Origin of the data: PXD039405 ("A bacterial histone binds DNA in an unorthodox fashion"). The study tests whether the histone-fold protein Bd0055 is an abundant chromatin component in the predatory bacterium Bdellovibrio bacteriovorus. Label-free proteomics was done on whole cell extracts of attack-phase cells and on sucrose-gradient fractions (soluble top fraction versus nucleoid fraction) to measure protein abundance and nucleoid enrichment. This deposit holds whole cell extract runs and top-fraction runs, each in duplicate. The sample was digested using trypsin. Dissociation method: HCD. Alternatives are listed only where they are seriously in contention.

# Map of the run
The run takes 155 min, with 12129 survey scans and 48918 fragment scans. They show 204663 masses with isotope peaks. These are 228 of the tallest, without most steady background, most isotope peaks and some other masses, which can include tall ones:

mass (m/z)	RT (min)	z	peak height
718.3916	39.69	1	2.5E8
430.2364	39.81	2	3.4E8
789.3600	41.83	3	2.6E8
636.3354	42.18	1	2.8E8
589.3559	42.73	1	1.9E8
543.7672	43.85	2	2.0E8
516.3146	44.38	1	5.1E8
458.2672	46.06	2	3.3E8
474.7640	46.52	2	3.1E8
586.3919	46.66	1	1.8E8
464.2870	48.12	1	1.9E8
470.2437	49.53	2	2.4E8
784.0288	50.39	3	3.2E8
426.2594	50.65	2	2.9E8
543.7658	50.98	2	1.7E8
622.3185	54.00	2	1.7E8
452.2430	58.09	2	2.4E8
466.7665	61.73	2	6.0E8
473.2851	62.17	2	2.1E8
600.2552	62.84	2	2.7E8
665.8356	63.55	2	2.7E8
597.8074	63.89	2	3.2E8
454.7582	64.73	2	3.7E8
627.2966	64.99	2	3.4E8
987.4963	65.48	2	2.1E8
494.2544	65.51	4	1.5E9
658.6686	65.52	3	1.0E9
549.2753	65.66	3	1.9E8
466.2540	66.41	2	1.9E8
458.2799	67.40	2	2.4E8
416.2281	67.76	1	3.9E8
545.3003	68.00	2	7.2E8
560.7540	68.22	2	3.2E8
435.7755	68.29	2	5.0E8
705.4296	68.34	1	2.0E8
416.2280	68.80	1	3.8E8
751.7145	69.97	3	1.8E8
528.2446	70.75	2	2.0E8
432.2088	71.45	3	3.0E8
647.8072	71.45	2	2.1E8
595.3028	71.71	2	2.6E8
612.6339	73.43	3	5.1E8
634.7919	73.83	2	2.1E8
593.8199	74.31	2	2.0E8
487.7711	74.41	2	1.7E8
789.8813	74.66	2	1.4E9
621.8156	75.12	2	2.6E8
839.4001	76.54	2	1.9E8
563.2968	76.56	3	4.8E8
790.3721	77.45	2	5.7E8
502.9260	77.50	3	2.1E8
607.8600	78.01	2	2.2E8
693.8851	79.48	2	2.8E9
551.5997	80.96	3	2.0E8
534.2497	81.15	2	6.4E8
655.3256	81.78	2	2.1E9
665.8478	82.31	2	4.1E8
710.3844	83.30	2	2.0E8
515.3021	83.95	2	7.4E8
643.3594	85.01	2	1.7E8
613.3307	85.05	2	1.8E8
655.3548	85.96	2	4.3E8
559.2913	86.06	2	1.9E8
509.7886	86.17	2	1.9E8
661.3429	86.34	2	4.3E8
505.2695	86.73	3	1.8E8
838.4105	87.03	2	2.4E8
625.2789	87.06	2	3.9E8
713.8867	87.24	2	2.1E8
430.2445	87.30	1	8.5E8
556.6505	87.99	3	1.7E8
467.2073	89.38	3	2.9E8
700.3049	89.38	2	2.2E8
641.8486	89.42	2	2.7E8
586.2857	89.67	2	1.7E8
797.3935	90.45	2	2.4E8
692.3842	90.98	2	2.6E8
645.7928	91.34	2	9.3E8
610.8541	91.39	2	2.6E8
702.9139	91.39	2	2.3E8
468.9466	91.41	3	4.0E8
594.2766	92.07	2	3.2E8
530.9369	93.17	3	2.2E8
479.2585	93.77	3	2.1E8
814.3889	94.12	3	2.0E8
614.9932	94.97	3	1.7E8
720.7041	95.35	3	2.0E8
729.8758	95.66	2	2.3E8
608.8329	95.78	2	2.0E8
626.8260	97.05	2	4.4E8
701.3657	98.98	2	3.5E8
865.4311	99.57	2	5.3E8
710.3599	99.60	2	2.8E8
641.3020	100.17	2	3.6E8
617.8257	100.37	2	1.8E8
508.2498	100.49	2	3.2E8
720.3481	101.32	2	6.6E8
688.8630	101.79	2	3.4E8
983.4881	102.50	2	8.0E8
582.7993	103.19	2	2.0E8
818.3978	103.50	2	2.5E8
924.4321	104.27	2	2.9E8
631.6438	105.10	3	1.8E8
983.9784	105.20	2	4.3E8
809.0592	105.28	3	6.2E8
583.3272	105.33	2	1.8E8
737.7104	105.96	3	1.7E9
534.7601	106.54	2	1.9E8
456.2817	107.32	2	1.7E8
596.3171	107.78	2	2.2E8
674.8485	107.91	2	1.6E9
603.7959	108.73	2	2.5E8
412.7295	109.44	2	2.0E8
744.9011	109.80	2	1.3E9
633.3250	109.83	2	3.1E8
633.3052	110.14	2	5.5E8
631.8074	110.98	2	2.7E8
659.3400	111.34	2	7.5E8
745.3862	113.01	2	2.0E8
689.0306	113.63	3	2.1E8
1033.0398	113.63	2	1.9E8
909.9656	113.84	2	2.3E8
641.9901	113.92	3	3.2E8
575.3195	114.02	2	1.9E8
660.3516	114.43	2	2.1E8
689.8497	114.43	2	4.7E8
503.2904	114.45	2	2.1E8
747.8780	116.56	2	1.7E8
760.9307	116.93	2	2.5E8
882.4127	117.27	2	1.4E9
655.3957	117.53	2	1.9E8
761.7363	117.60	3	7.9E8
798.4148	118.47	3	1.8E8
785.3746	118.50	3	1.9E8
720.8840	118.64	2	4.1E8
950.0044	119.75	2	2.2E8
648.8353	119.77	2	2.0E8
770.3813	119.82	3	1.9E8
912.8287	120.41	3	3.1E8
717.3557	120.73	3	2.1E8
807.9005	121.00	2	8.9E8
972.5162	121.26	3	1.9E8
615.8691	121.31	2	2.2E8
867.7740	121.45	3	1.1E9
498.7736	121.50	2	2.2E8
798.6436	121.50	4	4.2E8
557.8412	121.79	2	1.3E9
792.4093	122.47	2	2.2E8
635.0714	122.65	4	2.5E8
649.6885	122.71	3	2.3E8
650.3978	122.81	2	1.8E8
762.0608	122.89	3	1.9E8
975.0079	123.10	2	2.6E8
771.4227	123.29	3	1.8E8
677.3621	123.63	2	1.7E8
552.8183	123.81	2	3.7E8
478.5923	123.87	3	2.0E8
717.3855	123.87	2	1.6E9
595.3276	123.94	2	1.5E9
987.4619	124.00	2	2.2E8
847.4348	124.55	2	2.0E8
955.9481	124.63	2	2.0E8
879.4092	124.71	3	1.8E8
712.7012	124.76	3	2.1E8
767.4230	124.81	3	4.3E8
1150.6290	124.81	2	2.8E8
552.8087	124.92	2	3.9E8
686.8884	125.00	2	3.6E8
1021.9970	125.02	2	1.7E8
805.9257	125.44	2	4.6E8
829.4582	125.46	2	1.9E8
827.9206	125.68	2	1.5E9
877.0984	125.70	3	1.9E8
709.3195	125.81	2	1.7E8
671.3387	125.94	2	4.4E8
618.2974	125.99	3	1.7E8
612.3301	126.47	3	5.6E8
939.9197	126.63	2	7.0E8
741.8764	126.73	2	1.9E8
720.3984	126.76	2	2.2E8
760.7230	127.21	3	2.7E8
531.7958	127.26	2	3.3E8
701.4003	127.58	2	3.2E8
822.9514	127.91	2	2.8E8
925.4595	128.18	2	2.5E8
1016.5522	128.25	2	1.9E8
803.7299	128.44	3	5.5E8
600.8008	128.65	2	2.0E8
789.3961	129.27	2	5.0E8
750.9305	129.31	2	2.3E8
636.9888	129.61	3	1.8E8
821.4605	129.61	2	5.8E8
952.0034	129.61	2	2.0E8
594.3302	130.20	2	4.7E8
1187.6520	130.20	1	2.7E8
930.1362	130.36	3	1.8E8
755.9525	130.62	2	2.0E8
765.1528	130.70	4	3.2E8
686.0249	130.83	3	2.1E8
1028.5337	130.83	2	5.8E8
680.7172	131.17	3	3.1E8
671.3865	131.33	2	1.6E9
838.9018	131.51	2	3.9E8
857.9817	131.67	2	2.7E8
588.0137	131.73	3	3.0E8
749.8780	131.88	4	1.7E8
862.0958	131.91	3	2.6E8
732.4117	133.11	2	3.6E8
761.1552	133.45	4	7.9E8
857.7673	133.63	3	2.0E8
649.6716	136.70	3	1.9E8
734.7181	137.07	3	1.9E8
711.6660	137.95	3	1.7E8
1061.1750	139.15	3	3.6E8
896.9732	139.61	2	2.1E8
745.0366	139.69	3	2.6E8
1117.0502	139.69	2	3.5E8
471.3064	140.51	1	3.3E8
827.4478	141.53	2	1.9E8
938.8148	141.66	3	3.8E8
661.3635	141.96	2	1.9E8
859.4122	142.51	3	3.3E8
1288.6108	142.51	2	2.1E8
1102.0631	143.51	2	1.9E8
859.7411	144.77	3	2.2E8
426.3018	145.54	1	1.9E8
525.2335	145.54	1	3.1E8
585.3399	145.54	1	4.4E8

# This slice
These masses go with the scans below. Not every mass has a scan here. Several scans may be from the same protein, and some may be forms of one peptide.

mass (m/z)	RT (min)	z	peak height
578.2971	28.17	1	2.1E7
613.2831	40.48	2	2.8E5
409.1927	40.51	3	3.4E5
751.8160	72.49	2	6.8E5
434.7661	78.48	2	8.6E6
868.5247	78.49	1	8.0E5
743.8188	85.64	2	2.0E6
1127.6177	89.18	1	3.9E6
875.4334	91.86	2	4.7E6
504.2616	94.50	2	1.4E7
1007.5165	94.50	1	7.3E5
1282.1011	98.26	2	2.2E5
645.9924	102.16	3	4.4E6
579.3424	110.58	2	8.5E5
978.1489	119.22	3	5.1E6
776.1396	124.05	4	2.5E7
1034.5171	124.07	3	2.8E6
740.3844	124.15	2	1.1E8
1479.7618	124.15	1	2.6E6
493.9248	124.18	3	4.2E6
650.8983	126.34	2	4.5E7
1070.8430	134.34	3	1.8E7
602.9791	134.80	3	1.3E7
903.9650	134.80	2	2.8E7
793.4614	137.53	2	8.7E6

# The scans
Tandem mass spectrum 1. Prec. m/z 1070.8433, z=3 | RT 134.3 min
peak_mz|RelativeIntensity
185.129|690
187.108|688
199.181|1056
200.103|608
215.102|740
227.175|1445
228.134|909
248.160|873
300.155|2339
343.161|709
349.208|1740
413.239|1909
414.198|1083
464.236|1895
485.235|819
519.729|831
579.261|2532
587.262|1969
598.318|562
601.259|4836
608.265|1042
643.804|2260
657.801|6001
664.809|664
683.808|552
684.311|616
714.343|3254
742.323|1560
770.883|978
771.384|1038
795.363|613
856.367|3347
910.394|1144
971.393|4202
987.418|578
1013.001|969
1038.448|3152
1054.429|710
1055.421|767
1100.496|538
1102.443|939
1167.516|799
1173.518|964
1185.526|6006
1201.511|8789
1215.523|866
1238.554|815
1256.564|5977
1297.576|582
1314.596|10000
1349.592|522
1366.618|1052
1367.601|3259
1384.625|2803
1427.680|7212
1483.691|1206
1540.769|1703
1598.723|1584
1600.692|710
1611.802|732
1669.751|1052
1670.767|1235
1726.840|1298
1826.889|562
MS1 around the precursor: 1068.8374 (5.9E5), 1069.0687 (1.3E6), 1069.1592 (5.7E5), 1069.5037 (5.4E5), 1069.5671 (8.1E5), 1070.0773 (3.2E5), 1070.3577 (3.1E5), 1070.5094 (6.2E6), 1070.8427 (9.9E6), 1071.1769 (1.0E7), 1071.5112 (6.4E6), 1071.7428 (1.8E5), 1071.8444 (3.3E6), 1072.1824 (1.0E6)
Best candidate: no reliable match

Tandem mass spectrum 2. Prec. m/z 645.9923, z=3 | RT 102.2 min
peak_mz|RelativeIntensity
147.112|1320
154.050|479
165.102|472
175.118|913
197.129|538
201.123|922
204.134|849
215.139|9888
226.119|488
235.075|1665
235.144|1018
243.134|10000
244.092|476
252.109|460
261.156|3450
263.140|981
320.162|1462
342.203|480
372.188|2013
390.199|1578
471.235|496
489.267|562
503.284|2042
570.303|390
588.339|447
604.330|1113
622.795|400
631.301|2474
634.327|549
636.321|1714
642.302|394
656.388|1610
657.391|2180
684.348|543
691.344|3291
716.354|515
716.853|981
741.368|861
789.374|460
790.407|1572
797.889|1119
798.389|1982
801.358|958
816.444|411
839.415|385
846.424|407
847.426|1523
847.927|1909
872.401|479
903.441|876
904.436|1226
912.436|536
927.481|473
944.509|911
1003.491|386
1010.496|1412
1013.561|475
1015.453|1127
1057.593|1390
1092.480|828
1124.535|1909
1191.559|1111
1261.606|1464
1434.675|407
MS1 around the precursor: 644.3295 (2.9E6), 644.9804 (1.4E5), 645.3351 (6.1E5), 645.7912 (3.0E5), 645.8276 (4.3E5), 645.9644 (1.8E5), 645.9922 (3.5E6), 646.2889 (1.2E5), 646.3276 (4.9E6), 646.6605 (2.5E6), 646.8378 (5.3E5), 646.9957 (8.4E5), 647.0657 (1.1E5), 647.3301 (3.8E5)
Best candidate: LEVYGIHNGYVGMIENK - firm
Peak labels:
147.112: y1
215.139: a2
235.144: internal-VY-28
243.134: b2
244.092: internal-EN
252.109: internal-HN
261.156: y2
263.140: internal-VY
320.162: internal-VYG
342.203: b3
372.188: y3-18
390.199: y3
471.235: internal-YGIH
503.284: y4
622.795: y11-17^2
631.301: y11^2
634.327: y5
691.344: y6
716.354: y13^2
789.374: y14-17^2
790.407: y7
797.889: y14^2
798.389: y14^2 M+1
847.426: y15^2
847.927: y15^2 M+1
903.441: y16-17^2
1010.496: y9
1124.535: y10
1261.606: y11
Probably mixed in: SM[+15.9949]IQDLVGEVGK, 2+, precursor 646.33. Ions: y2 204.134, b2 235.075, y5 489.267, y6 588.339, y8 816.444, y9 944.509, y10 1057.593

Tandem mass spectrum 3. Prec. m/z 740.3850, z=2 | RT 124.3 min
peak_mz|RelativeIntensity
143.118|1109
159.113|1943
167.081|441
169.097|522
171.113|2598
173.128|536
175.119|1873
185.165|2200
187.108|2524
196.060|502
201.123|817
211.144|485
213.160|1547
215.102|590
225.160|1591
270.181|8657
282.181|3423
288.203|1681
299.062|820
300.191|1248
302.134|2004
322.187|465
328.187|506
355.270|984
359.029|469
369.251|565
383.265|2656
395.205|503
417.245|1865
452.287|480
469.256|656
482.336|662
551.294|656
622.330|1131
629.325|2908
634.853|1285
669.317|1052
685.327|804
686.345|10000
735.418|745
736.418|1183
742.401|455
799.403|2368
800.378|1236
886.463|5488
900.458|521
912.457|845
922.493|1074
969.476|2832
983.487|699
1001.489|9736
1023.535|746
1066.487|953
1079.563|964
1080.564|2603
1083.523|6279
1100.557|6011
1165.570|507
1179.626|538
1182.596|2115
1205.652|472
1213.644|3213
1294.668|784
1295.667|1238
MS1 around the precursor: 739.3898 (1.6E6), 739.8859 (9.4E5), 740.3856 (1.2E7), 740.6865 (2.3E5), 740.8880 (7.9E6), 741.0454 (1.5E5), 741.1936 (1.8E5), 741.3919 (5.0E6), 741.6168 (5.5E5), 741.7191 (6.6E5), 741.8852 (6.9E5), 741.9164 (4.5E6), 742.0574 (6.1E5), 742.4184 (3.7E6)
Best candidate: SVDVGTWIAGVGYR - good
Peak labels:
159.113: a2
169.097: b2-18
175.119: y1
187.108: b2
302.134: b3
395.205: y3
551.294: y5
622.330: y6
735.418: y7
1079.563: y10

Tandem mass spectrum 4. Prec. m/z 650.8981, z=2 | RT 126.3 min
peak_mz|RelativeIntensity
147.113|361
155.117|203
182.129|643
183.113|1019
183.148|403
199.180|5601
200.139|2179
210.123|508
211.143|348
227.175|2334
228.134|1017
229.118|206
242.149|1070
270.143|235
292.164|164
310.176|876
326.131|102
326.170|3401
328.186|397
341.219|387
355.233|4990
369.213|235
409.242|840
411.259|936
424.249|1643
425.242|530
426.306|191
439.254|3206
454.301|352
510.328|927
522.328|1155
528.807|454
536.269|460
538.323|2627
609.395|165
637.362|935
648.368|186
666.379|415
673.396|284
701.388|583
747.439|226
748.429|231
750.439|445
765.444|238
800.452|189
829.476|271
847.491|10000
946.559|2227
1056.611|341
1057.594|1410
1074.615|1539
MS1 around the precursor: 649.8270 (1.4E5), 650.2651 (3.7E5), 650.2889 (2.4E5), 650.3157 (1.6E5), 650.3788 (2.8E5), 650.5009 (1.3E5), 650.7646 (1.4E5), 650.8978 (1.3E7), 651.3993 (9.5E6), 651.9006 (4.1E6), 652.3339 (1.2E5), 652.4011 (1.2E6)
Best candidate: LIQVPLDLVYK - firm
Peak labels:
147.113: y1
183.148: internal-PL-28
199.180: a2
200.139: internal-QV-28
211.143: internal-PL
227.175: b2
228.134: internal-QV
229.118: internal-LD
242.149: internal-IQ
292.164: y2-18
310.176: y2
326.170: internal-PLD
328.186: internal-DLV
341.219: internal-IQV
355.233: b3
409.242: y3
424.249: y7^2
425.242: internal-VPLD
426.306: a4
439.254: internal-PLDL
454.301: b4
522.328: y4
528.807: y9-18^2
538.323: internal-PLDLV
701.388: internal-PLDLVY
750.439: y6
829.476: y7-18
847.491: y7
946.559: y8
1056.611: y9-18
1057.594: y9-17
1074.615: y9

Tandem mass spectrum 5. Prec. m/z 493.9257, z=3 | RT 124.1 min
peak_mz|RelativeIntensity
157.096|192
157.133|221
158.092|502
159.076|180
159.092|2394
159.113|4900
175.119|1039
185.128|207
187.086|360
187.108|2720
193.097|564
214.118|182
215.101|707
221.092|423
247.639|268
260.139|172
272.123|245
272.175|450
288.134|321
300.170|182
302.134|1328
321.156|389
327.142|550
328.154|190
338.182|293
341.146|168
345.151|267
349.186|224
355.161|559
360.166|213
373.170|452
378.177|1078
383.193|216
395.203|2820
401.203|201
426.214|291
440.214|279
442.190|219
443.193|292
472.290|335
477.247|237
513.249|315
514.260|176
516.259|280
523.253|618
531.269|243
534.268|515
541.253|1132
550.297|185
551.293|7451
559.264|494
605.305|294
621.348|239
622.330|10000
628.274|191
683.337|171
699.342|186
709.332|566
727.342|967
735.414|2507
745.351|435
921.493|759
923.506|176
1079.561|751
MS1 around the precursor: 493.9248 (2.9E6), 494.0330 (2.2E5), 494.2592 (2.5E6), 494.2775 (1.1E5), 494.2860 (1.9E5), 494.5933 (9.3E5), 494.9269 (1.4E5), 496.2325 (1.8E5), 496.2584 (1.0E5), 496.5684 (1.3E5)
Same neutral mass as scan 3, at another charge and at about the same time. Shared peaks include that scan's b2, b3, y1, y3, y5, y6, y7 and y10.
Best candidate: SVDVGTWIAGVGYR - firm
Peak labels:
157.096: internal-VG
157.133: internal-IA-28
158.092: y1-17
159.076: internal-GT
159.092: imm W
159.113: a2
175.119: y1
185.128: internal-IA
187.108: b2
193.097: internal-GY-28
214.118: internal-GVG
215.101: internal-VD
221.092: internal-GY
247.639: y4^2
260.139: internal-TW-28
272.123: internal-DVG
272.175: internal-WI-28
288.134: internal-TW
300.170: internal-WI
302.134: b3
321.156: y2-17
338.182: y2
373.170: internal-DVGT
378.177: y3-17
383.193: b4-18
395.203: y3
401.203: b4
440.214: b5-18
477.247: y4-17
534.268: y5-17
551.293: y5
605.305: y6-17
622.330: y6
727.342: b7-18
735.414: y7
745.351: b7
921.493: y8
1079.561: y10

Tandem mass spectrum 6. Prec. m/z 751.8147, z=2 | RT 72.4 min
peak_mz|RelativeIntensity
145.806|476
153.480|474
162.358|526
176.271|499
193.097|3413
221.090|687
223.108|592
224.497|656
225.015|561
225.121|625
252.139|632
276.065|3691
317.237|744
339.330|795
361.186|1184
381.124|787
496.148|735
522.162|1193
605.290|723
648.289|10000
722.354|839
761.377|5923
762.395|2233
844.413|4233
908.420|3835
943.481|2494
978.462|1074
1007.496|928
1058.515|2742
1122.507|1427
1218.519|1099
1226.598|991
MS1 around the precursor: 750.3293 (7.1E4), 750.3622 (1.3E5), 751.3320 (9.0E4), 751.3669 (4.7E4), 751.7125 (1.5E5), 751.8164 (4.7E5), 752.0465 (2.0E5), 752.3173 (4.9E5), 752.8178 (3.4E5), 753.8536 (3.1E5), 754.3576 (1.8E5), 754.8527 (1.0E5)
Best candidate: GYC[+57.0215]DVM[+15.9949]IGTEGER - firm
Peak labels:
193.097: a2
221.090: b2
276.065: internal-C[+57.0215]D
361.186: y3
381.124: b3
496.148: b4
648.289: y6
761.377: y7
844.413: y8-64
908.420: y8
943.481: y9-64
1007.496: y9
1058.515: y10-64
1122.507: y10

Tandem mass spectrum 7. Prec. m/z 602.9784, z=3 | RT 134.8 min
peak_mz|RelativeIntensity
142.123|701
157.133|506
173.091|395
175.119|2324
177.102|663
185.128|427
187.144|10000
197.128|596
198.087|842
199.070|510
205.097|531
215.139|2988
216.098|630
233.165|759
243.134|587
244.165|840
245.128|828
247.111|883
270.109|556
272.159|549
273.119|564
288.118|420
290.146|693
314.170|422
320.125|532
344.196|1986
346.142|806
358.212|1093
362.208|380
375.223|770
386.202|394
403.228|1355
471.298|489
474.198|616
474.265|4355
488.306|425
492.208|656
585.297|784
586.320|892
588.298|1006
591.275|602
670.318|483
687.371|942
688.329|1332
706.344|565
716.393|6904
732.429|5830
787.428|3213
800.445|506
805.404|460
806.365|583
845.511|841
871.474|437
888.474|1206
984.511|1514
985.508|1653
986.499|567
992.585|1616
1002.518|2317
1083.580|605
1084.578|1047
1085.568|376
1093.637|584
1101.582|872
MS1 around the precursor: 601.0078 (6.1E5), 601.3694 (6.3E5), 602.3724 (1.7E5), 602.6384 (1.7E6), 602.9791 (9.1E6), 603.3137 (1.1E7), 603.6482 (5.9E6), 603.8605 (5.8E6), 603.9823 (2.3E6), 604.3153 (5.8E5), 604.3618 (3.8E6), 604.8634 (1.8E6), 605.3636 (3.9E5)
Best candidate: TIGFDTAVNTALEAIDR - firm
Peak labels:
157.133: internal-AL-28
173.091: internal-TA
175.119: y1
177.102: internal-GF-28
185.128: internal-AL
187.144: a2
197.128: b2-18
198.087: internal-NT-18
205.097: internal-GF
215.139: b2
216.098: internal-NT
243.134: internal-LE
244.165: a3
270.109: internal-DTA-18
272.159: b3
273.119: y2-17
288.118: internal-DTA
290.146: y2
314.170: internal-ALE
320.125: internal-GFD
386.202: y3-17
403.228: y3
474.265: y4
585.297: y5-18
688.329: b7-18
706.344: b7
716.393: y6
787.428: y7
805.404: b8
888.474: y8
984.511: y9-18
985.508: y9-18 M+1
1002.518: y9
1083.580: y10-18
1101.582: y10

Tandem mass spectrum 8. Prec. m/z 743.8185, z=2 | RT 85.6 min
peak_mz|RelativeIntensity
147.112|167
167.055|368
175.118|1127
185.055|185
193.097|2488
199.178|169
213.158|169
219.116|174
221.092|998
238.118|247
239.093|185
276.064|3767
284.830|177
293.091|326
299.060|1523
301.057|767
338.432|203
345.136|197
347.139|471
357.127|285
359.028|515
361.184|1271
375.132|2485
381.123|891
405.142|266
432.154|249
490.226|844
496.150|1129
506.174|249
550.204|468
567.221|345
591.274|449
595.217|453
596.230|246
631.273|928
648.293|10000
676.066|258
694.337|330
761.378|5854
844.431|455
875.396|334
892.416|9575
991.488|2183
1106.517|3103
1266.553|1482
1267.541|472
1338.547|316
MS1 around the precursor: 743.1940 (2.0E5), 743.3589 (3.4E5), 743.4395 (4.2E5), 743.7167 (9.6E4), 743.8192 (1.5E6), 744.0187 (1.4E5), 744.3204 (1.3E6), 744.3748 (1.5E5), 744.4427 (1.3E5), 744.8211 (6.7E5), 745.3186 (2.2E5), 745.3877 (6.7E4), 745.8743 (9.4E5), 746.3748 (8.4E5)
Relative to scan 6, the neutral mass is about 15.99 Da lighter. Recurring here: that scan's b2, b3, b4, y3, y6 and y7. Moved by the same mass: scan 6's y8 to 892.416, y9 to 991.488, y10 to 1106.517.
Best candidate: GYC[+57.0215]DVMIGTEGER - firm
Peak labels:
175.118: y1
193.097: a2
221.092: b2
276.064: internal-C[+57.0215]D
361.184: y3
375.132: internal-C[+57.0215]DV
381.123: b3
490.226: y4
496.150: b4
506.174: internal-C[+57.0215]DVM
567.221: a5
591.274: y5
595.217: b5
631.273: y6-17
648.293: y6
761.378: y7
875.396: y8-17
892.416: y8
991.488: y9
1106.517: y10
1266.553: y11

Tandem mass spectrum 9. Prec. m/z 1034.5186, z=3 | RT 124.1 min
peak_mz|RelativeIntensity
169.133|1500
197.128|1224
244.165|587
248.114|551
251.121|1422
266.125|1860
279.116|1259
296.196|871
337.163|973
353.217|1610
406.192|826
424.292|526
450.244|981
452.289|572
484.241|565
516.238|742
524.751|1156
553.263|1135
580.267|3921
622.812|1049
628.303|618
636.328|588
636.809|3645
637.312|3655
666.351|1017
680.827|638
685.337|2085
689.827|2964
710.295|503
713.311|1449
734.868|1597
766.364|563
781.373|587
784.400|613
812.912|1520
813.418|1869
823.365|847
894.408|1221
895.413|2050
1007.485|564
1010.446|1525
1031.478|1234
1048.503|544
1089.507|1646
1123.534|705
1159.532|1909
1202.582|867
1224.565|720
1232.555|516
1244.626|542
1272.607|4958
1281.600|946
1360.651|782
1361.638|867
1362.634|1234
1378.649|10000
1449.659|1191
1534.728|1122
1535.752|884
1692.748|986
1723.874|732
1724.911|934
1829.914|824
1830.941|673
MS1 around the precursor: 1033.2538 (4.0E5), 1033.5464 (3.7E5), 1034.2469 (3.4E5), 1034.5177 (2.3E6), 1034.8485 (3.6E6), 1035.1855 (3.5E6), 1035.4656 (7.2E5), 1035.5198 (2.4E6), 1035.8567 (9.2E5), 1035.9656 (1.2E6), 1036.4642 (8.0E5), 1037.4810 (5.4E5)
Best candidate: GAHALWEEHQIPVVGVPGTIDNDIFGSDK - firm
Peak labels:
169.133: internal-PV-28
197.128: internal-PV
248.114: b3-18
266.125: b3
296.196: internal-PVV
337.163: b4
353.217: internal-PVVG
406.192: y4
450.244: b5
452.289: internal-PVVGV
484.241: internal-PGTID
516.238: b9^2
553.263: y5
580.267: b10^2
628.303: b11-17^2
636.328: b6
636.809: b11^2
637.312: b11^2 M+1
666.351: y6
680.827: y13-18^2
685.337: b12^2
689.827: y13^2
734.868: b13^2
781.373: y7
784.400: b14^2
812.912: b15^2
813.418: b15^2 M+1
894.408: b8
895.413: y8
1010.446: y9
1031.478: b9
1123.534: y10
1159.532: b10
1224.565: y11
1272.607: b11
1281.600: y12
1360.651: y13-18
1361.638: y13-17
1362.634: y13-17 M+1
1378.649: y13
1534.728: y15
1723.874: b16
1829.914: y18

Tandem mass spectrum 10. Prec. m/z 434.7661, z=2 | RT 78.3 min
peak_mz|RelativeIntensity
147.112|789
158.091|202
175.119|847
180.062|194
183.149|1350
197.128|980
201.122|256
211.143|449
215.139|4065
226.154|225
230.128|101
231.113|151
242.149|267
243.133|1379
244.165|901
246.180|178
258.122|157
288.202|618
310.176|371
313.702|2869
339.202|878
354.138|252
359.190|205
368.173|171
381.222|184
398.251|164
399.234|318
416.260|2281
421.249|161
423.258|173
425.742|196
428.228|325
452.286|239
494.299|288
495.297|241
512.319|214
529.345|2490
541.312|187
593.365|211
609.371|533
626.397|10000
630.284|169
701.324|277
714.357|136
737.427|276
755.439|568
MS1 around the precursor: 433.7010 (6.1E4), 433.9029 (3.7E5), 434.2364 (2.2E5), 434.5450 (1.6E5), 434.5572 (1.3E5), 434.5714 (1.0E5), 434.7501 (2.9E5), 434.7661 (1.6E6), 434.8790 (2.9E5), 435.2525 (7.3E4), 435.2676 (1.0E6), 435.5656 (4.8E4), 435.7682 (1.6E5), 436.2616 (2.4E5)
Best candidate: IEPLQLR - firm
Peak labels:
158.091: y1-17
175.119: y1
183.149: internal-PL-28
211.143: internal-PL
215.139: a2
242.149: internal-LQ
243.133: b2
288.202: y2
313.702: y5^2
339.202: internal-PLQ
398.251: y3-18
399.234: y3-17
416.260: y3
452.286: internal-PLQL
512.319: y4-17
529.345: y4
609.371: y5-17
626.397: y5
737.427: y6-18
755.439: y6

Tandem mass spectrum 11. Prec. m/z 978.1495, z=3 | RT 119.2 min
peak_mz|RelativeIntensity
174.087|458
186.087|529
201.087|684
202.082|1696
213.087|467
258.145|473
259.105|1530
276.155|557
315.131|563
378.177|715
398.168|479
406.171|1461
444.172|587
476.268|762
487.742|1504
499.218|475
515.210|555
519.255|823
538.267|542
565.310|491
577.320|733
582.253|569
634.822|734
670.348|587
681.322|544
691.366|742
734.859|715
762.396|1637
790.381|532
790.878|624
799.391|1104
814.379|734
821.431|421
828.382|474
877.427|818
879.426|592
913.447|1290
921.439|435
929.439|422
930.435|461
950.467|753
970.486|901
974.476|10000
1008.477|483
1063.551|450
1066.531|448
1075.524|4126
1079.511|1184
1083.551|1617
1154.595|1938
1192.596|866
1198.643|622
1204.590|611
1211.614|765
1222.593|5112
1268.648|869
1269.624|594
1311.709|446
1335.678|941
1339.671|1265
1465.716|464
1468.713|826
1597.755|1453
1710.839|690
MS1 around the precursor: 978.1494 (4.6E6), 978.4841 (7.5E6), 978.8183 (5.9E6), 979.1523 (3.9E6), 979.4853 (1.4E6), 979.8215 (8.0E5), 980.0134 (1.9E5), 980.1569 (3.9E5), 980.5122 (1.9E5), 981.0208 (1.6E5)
Best candidate: NSGFIASHVGLAGGAEEIFTPDANTTVEK - firm
Peak labels:
174.087: a2
186.087: internal-AN
201.087: internal-AE
202.082: b2
213.087: internal-PD
258.145: y2-18
259.105: b3
276.155: y2
315.131: internal-GGAE
378.177: a4
398.168: internal-PDAN
406.171: b4
476.268: y4
487.742: y9^2
519.255: b5
538.267: y10^2
577.320: y5
634.822: b14^2
670.348: b15^2
691.366: y6
734.859: b16^2
762.396: y7
790.381: b17-18^2
790.878: b17-17^2
799.391: b17^2
814.379: b8
877.427: y8
913.447: b9
974.476: y9
1066.531: b11-17
1075.524: y10
1083.551: b11
1154.595: b12
1204.590: y11-18
1211.614: b13
1222.593: y11
1268.648: b14
1335.678: y12
1339.671: b15
1468.713: b16
1597.755: b17
1710.839: b18

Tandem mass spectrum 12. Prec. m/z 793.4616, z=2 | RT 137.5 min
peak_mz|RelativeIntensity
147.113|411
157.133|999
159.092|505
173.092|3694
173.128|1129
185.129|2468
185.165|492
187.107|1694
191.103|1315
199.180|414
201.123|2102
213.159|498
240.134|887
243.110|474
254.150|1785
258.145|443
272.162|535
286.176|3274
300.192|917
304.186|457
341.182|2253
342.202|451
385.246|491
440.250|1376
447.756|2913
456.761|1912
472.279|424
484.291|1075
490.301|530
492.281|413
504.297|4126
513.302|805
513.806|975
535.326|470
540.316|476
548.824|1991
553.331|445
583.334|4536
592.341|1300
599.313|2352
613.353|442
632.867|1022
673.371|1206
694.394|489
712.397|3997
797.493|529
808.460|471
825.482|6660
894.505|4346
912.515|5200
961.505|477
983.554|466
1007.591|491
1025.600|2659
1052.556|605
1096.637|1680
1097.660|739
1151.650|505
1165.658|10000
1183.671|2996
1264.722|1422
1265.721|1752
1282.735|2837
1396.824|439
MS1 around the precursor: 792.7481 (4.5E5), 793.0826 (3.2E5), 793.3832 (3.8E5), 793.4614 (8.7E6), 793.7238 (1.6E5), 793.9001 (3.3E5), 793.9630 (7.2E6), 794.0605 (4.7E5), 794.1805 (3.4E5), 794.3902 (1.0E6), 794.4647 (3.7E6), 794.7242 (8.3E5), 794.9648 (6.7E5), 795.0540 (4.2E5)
Best candidate: KNQLDLISLASVLAT - firm
Peak labels:
157.133: internal-LA-28
173.092: y2-18
173.128: internal-IS-28
185.129: internal-LA
185.165: internal-VL-28
187.107: internal-SV
191.103: y2
201.123: internal-IS
213.159: internal-VL
240.134: internal-ASV-18
243.110: internal-NQ
254.150: internal-SLA-18
258.145: internal-ASV
272.162: internal-SLA
286.176: y3-18
300.192: internal-SVL
304.186: y3
342.202: internal-LDL
385.246: y4-18
447.756: b8-18^2
456.761: b8^2
472.279: y5-18
484.291: b4
504.297: b9-18^2
513.302: b9^2
513.806: b9^2 M+1
548.824: b10^2
583.334: b11-18^2
592.341: b11^2
599.313: b5
632.867: b12-18^2
694.394: b6-18
712.397: b6
797.493: a7
808.460: b7-17
825.482: b7
894.505: b8-18
912.515: b8
1007.591: b9-18
1025.600: b9
1096.637: b10
1165.658: b11-18
1183.671: b11
1264.722: b12-18
1265.721: b12-17
1282.735: b12

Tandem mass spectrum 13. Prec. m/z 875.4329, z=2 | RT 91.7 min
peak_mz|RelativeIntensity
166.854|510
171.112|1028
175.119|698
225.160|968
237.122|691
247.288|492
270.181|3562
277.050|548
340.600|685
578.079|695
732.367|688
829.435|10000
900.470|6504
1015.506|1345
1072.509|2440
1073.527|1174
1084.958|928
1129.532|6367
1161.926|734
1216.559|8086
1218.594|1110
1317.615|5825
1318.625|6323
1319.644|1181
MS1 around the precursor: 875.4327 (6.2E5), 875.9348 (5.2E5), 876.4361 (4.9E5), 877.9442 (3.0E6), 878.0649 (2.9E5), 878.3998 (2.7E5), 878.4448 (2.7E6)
Best candidate: IGVYTSGGDAPGMNAAIR - firm
Peak labels:
171.112: b2
175.119: y1
270.181: b3
829.435: y8
900.470: y9
1015.506: y10
1072.509: y11
1129.532: y12
1216.559: y13
1317.615: y14
1318.625: y14 M+1

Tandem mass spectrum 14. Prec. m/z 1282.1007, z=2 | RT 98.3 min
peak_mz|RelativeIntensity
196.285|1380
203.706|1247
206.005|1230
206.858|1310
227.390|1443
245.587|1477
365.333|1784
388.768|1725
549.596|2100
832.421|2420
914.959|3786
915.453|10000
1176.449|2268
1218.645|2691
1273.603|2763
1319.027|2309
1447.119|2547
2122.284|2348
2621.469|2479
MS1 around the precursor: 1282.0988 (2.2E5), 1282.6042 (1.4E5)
Best candidate: no confident match

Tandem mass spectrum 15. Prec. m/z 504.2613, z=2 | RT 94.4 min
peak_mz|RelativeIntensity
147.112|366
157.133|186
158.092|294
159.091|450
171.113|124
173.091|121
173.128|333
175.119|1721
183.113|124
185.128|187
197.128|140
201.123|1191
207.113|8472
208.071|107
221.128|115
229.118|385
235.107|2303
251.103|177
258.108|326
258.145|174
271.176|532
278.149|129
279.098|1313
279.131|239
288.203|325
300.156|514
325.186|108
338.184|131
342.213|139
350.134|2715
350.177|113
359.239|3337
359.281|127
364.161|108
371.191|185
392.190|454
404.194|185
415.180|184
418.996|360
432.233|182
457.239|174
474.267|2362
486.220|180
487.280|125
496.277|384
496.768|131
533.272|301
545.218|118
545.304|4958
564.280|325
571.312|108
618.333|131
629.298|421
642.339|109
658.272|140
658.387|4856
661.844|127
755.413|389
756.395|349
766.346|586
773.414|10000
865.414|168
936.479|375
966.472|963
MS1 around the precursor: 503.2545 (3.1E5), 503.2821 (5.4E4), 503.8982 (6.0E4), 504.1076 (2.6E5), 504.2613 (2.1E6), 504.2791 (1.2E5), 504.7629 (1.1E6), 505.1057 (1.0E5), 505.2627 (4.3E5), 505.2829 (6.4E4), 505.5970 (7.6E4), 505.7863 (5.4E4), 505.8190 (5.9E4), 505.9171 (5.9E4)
Best candidate: AYDLADAIR - firm
Peak labels:
157.133: internal-LA-28
158.092: y1-17
175.119: y1
185.128: internal-LA
201.123: internal-DL-28
207.113: a2
229.118: internal-DL
235.107: b2
251.103: internal-YD-28
258.108: internal-ADA
271.176: y2-17
279.098: internal-YD
288.203: y2
300.156: internal-DLA
342.213: y3-17
350.134: b3
359.239: y3
371.191: internal-LADA
415.180: internal-DLAD
457.239: y4-17
474.267: y4
545.304: y5
658.387: y6
773.414: y7
936.479: y8

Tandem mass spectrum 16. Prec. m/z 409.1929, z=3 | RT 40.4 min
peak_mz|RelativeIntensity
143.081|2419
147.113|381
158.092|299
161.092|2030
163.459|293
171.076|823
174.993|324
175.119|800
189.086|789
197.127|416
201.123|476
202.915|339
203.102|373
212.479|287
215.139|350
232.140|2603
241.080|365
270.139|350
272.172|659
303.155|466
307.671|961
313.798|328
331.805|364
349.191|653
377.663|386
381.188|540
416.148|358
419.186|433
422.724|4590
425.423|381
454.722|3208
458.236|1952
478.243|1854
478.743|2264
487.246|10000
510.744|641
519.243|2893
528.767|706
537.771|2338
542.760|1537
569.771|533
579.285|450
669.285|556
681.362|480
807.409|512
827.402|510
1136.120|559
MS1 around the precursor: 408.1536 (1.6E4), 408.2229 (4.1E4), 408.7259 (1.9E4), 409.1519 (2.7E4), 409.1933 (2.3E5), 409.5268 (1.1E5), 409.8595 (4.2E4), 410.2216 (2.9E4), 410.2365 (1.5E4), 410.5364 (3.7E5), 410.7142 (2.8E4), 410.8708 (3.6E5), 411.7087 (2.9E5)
Best candidate: STEFM[+15.9949]RPEGR - firm
Peak labels:
158.092: y1-17
161.092: a2
171.076: b2-18
175.119: y1
189.086: b2
232.140: y2
307.671: y5^2
349.191: y6-64^2
381.188: y6^2
422.724: y7-64^2
454.722: y7^2
458.236: y4
487.246: y8-64^2
519.243: y8^2
537.771: y9-64^2
569.771: y9^2

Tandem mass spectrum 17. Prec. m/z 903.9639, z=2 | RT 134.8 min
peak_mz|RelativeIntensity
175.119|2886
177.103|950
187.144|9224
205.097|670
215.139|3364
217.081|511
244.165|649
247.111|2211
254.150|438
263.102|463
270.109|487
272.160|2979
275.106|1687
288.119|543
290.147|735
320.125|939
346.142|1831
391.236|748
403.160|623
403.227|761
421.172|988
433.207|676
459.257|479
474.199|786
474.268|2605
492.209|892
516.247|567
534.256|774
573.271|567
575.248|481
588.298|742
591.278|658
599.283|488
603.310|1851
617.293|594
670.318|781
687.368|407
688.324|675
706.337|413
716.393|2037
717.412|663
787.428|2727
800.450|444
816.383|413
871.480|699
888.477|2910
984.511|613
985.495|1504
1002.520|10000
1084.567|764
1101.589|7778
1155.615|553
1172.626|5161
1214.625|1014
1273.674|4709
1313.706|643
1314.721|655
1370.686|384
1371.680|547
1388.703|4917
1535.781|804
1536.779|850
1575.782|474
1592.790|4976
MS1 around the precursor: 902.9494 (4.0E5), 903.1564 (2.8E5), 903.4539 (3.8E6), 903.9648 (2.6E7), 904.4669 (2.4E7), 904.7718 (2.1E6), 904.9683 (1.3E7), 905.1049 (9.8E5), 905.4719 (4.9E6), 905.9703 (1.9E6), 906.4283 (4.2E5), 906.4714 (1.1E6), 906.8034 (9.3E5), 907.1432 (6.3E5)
Same neutral mass as scan 7, in a different charge state and at about the same time. The peaks in common include scan 7's y2, y3, y4, y6, y7, y8, y9 and y10.
Best candidate: TIGFDTAVNTALEAIDR - firm
Peak labels:
175.119: y1
177.103: internal-GF-28
187.144: a2
205.097: internal-GF
215.139: b2
217.081: internal-DT
244.165: a3
254.150: b3-18
263.102: internal-FD
270.109: internal-DTA-18
272.160: b3
288.119: internal-DTA
290.147: y2
320.125: internal-GFD
403.227: y3
421.172: internal-GFDT
433.207: internal-IGFD
474.268: y4
516.247: b5-18
534.256: b5
603.310: y5
617.293: b6-18
688.324: b7-18
706.337: b7
716.393: y6
787.428: y7
888.477: y8
984.511: y9-18
985.495: y9-17
1002.520: y9
1084.567: y10-17
1101.589: y10
1172.626: y11
1273.674: y12
1370.686: y13-18
1371.680: y13-17
1388.703: y13
1535.781: y14
1536.779: y14 M+1
1592.790: y15

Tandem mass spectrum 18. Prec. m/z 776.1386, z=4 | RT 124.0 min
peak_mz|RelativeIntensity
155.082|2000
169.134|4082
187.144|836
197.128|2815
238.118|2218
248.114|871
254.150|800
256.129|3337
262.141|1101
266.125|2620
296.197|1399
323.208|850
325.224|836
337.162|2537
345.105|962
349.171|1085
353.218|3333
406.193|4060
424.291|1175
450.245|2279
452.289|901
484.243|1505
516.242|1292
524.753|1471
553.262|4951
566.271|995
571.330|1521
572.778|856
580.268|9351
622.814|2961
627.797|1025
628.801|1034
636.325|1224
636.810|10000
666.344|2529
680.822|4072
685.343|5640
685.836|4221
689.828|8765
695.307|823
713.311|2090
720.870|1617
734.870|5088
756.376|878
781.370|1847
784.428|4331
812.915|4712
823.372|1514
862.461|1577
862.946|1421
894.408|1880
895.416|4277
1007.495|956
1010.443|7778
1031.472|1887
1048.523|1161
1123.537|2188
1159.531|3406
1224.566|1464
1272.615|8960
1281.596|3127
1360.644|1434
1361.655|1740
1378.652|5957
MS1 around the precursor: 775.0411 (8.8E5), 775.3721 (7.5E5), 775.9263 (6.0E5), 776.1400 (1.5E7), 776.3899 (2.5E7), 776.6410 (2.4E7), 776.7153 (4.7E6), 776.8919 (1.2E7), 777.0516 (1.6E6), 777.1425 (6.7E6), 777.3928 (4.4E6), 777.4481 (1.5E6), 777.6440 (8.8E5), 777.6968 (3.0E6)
Same neutral mass as scan 9, at another charge and at about the same time. Shared peaks include that scan's y7, y8, y9, y10, y11, y12, y13 and y13^2.
Best candidate: GAHALWEEHQIPVVGVPGTIDNDIFGSDK - firm
Peak labels:
155.082: internal-PG
169.134: internal-PV-28
197.128: internal-PV
238.118: internal-PGT-18
248.114: b3-18
254.150: internal-GVP
256.129: internal-PGT
262.141: y2
266.125: b3
296.197: internal-PVV
337.162: b4
345.105: internal-DND
349.171: y3
353.218: internal-PVVG
406.193: y4
450.245: b5
452.289: internal-PVVGV
484.243: internal-PGTID
516.242: b9^2
553.262: y5
580.268: b10^2
627.797: b11-18^2
636.325: b6
636.810: b11^2
666.344: y6
680.822: y13-18^2
685.343: b12^2
689.828: y13^2
734.870: b13^2
781.370: y7
812.915: b15^2
894.408: b8
895.416: y8
1010.443: y9
1031.472: b9
1123.537: y10
1159.531: b10
1224.566: y11
1272.615: b11
1281.596: y12
1360.644: y13-18
1361.655: y13-18 M+1
1378.652: y13

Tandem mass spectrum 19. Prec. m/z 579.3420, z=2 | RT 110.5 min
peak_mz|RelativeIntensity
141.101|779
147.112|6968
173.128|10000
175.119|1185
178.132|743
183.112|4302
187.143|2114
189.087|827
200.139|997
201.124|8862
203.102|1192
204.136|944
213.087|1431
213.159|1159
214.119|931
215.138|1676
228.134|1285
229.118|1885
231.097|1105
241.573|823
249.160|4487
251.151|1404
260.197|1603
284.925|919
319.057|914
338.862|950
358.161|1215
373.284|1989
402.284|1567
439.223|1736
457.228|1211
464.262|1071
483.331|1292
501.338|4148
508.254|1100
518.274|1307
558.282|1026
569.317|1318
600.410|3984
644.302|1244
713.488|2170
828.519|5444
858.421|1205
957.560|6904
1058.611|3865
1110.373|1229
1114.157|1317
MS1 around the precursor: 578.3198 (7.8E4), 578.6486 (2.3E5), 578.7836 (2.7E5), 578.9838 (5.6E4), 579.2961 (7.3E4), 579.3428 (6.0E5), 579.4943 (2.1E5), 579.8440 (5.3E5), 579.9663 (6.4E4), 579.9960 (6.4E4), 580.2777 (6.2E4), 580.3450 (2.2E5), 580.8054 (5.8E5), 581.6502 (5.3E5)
Best candidate: VTEDLVQILK - firm
Peak labels:
147.112: y1
173.128: a2
183.112: b2-18
200.139: internal-VQ-28
201.124: b2
203.102: internal-TE-28
213.087: internal-TE-18
213.159: internal-LV
228.134: internal-VQ
229.118: internal-DL
231.097: internal-TE
260.197: y2
358.161: internal-EDL
373.284: y3
457.228: internal-EDLV
483.331: y4-18
501.338: y4
558.282: b5
600.410: y5
713.488: y6
828.519: y7
957.560: y8
1058.611: y9

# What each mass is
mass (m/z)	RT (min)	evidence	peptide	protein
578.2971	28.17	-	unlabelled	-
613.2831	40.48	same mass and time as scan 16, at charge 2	STEFM[+15.9949]RPEGR	pfkA
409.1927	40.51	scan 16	STEFM[+15.9949]RPEGR	pfkA
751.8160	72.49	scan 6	GYC[+57.0215]DVM[+15.9949]IGTEGER	pfkA
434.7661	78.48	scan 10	IEPLQLR	pfkA
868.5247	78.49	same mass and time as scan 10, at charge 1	IEPLQLR	pfkA
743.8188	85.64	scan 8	GYC[+57.0215]DVMIGTEGER	pfkA
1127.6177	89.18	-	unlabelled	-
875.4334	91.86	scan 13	IGVYTSGGDAPGMNAAIR	pfkA
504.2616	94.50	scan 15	AYDLADAIR	pfkA
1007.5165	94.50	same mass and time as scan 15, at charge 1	AYDLADAIR	pfkA
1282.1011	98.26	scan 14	unlabelled	-
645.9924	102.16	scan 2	LEVYGIHNGYVGMIENK	pfkA
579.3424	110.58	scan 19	VTEDLVQILK	kamA
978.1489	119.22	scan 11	NSGFIASHVGLAGGAEEIFTPDANTTVEK	pfkA
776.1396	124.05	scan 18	GAHALWEEHQIPVVGVPGTIDNDIFGSDK	pfkA
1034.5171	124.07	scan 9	GAHALWEEHQIPVVGVPGTIDNDIFGSDK	pfkA
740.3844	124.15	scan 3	SVDVGTWIAGVGYR	ompX
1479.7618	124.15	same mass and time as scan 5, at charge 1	SVDVGTWIAGVGYR	ompX
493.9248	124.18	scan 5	SVDVGTWIAGVGYR	ompX
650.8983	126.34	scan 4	LIQVPLDLVYK	pfkA
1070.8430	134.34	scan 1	unlabelled	-
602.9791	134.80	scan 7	TIGFDTAVNTALEAIDR	pfkA
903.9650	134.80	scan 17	TIGFDTAVNTALEAIDR	pfkA
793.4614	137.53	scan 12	KNQLDLISLASVLAT	pfkA

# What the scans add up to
- Scans 2, 4, 6, 7, 8, 9, 10, 11, 12, 13, 15, 16, 17 and 18: 11 peptides of ATP-dependent 6-phosphofructokinase (pfkA, Q6MI00). These scans cover residues 11-28, 39-62, 80-89, 115-160, 180-208, 237-245, 288-311 and 315-329 of its 329 residues.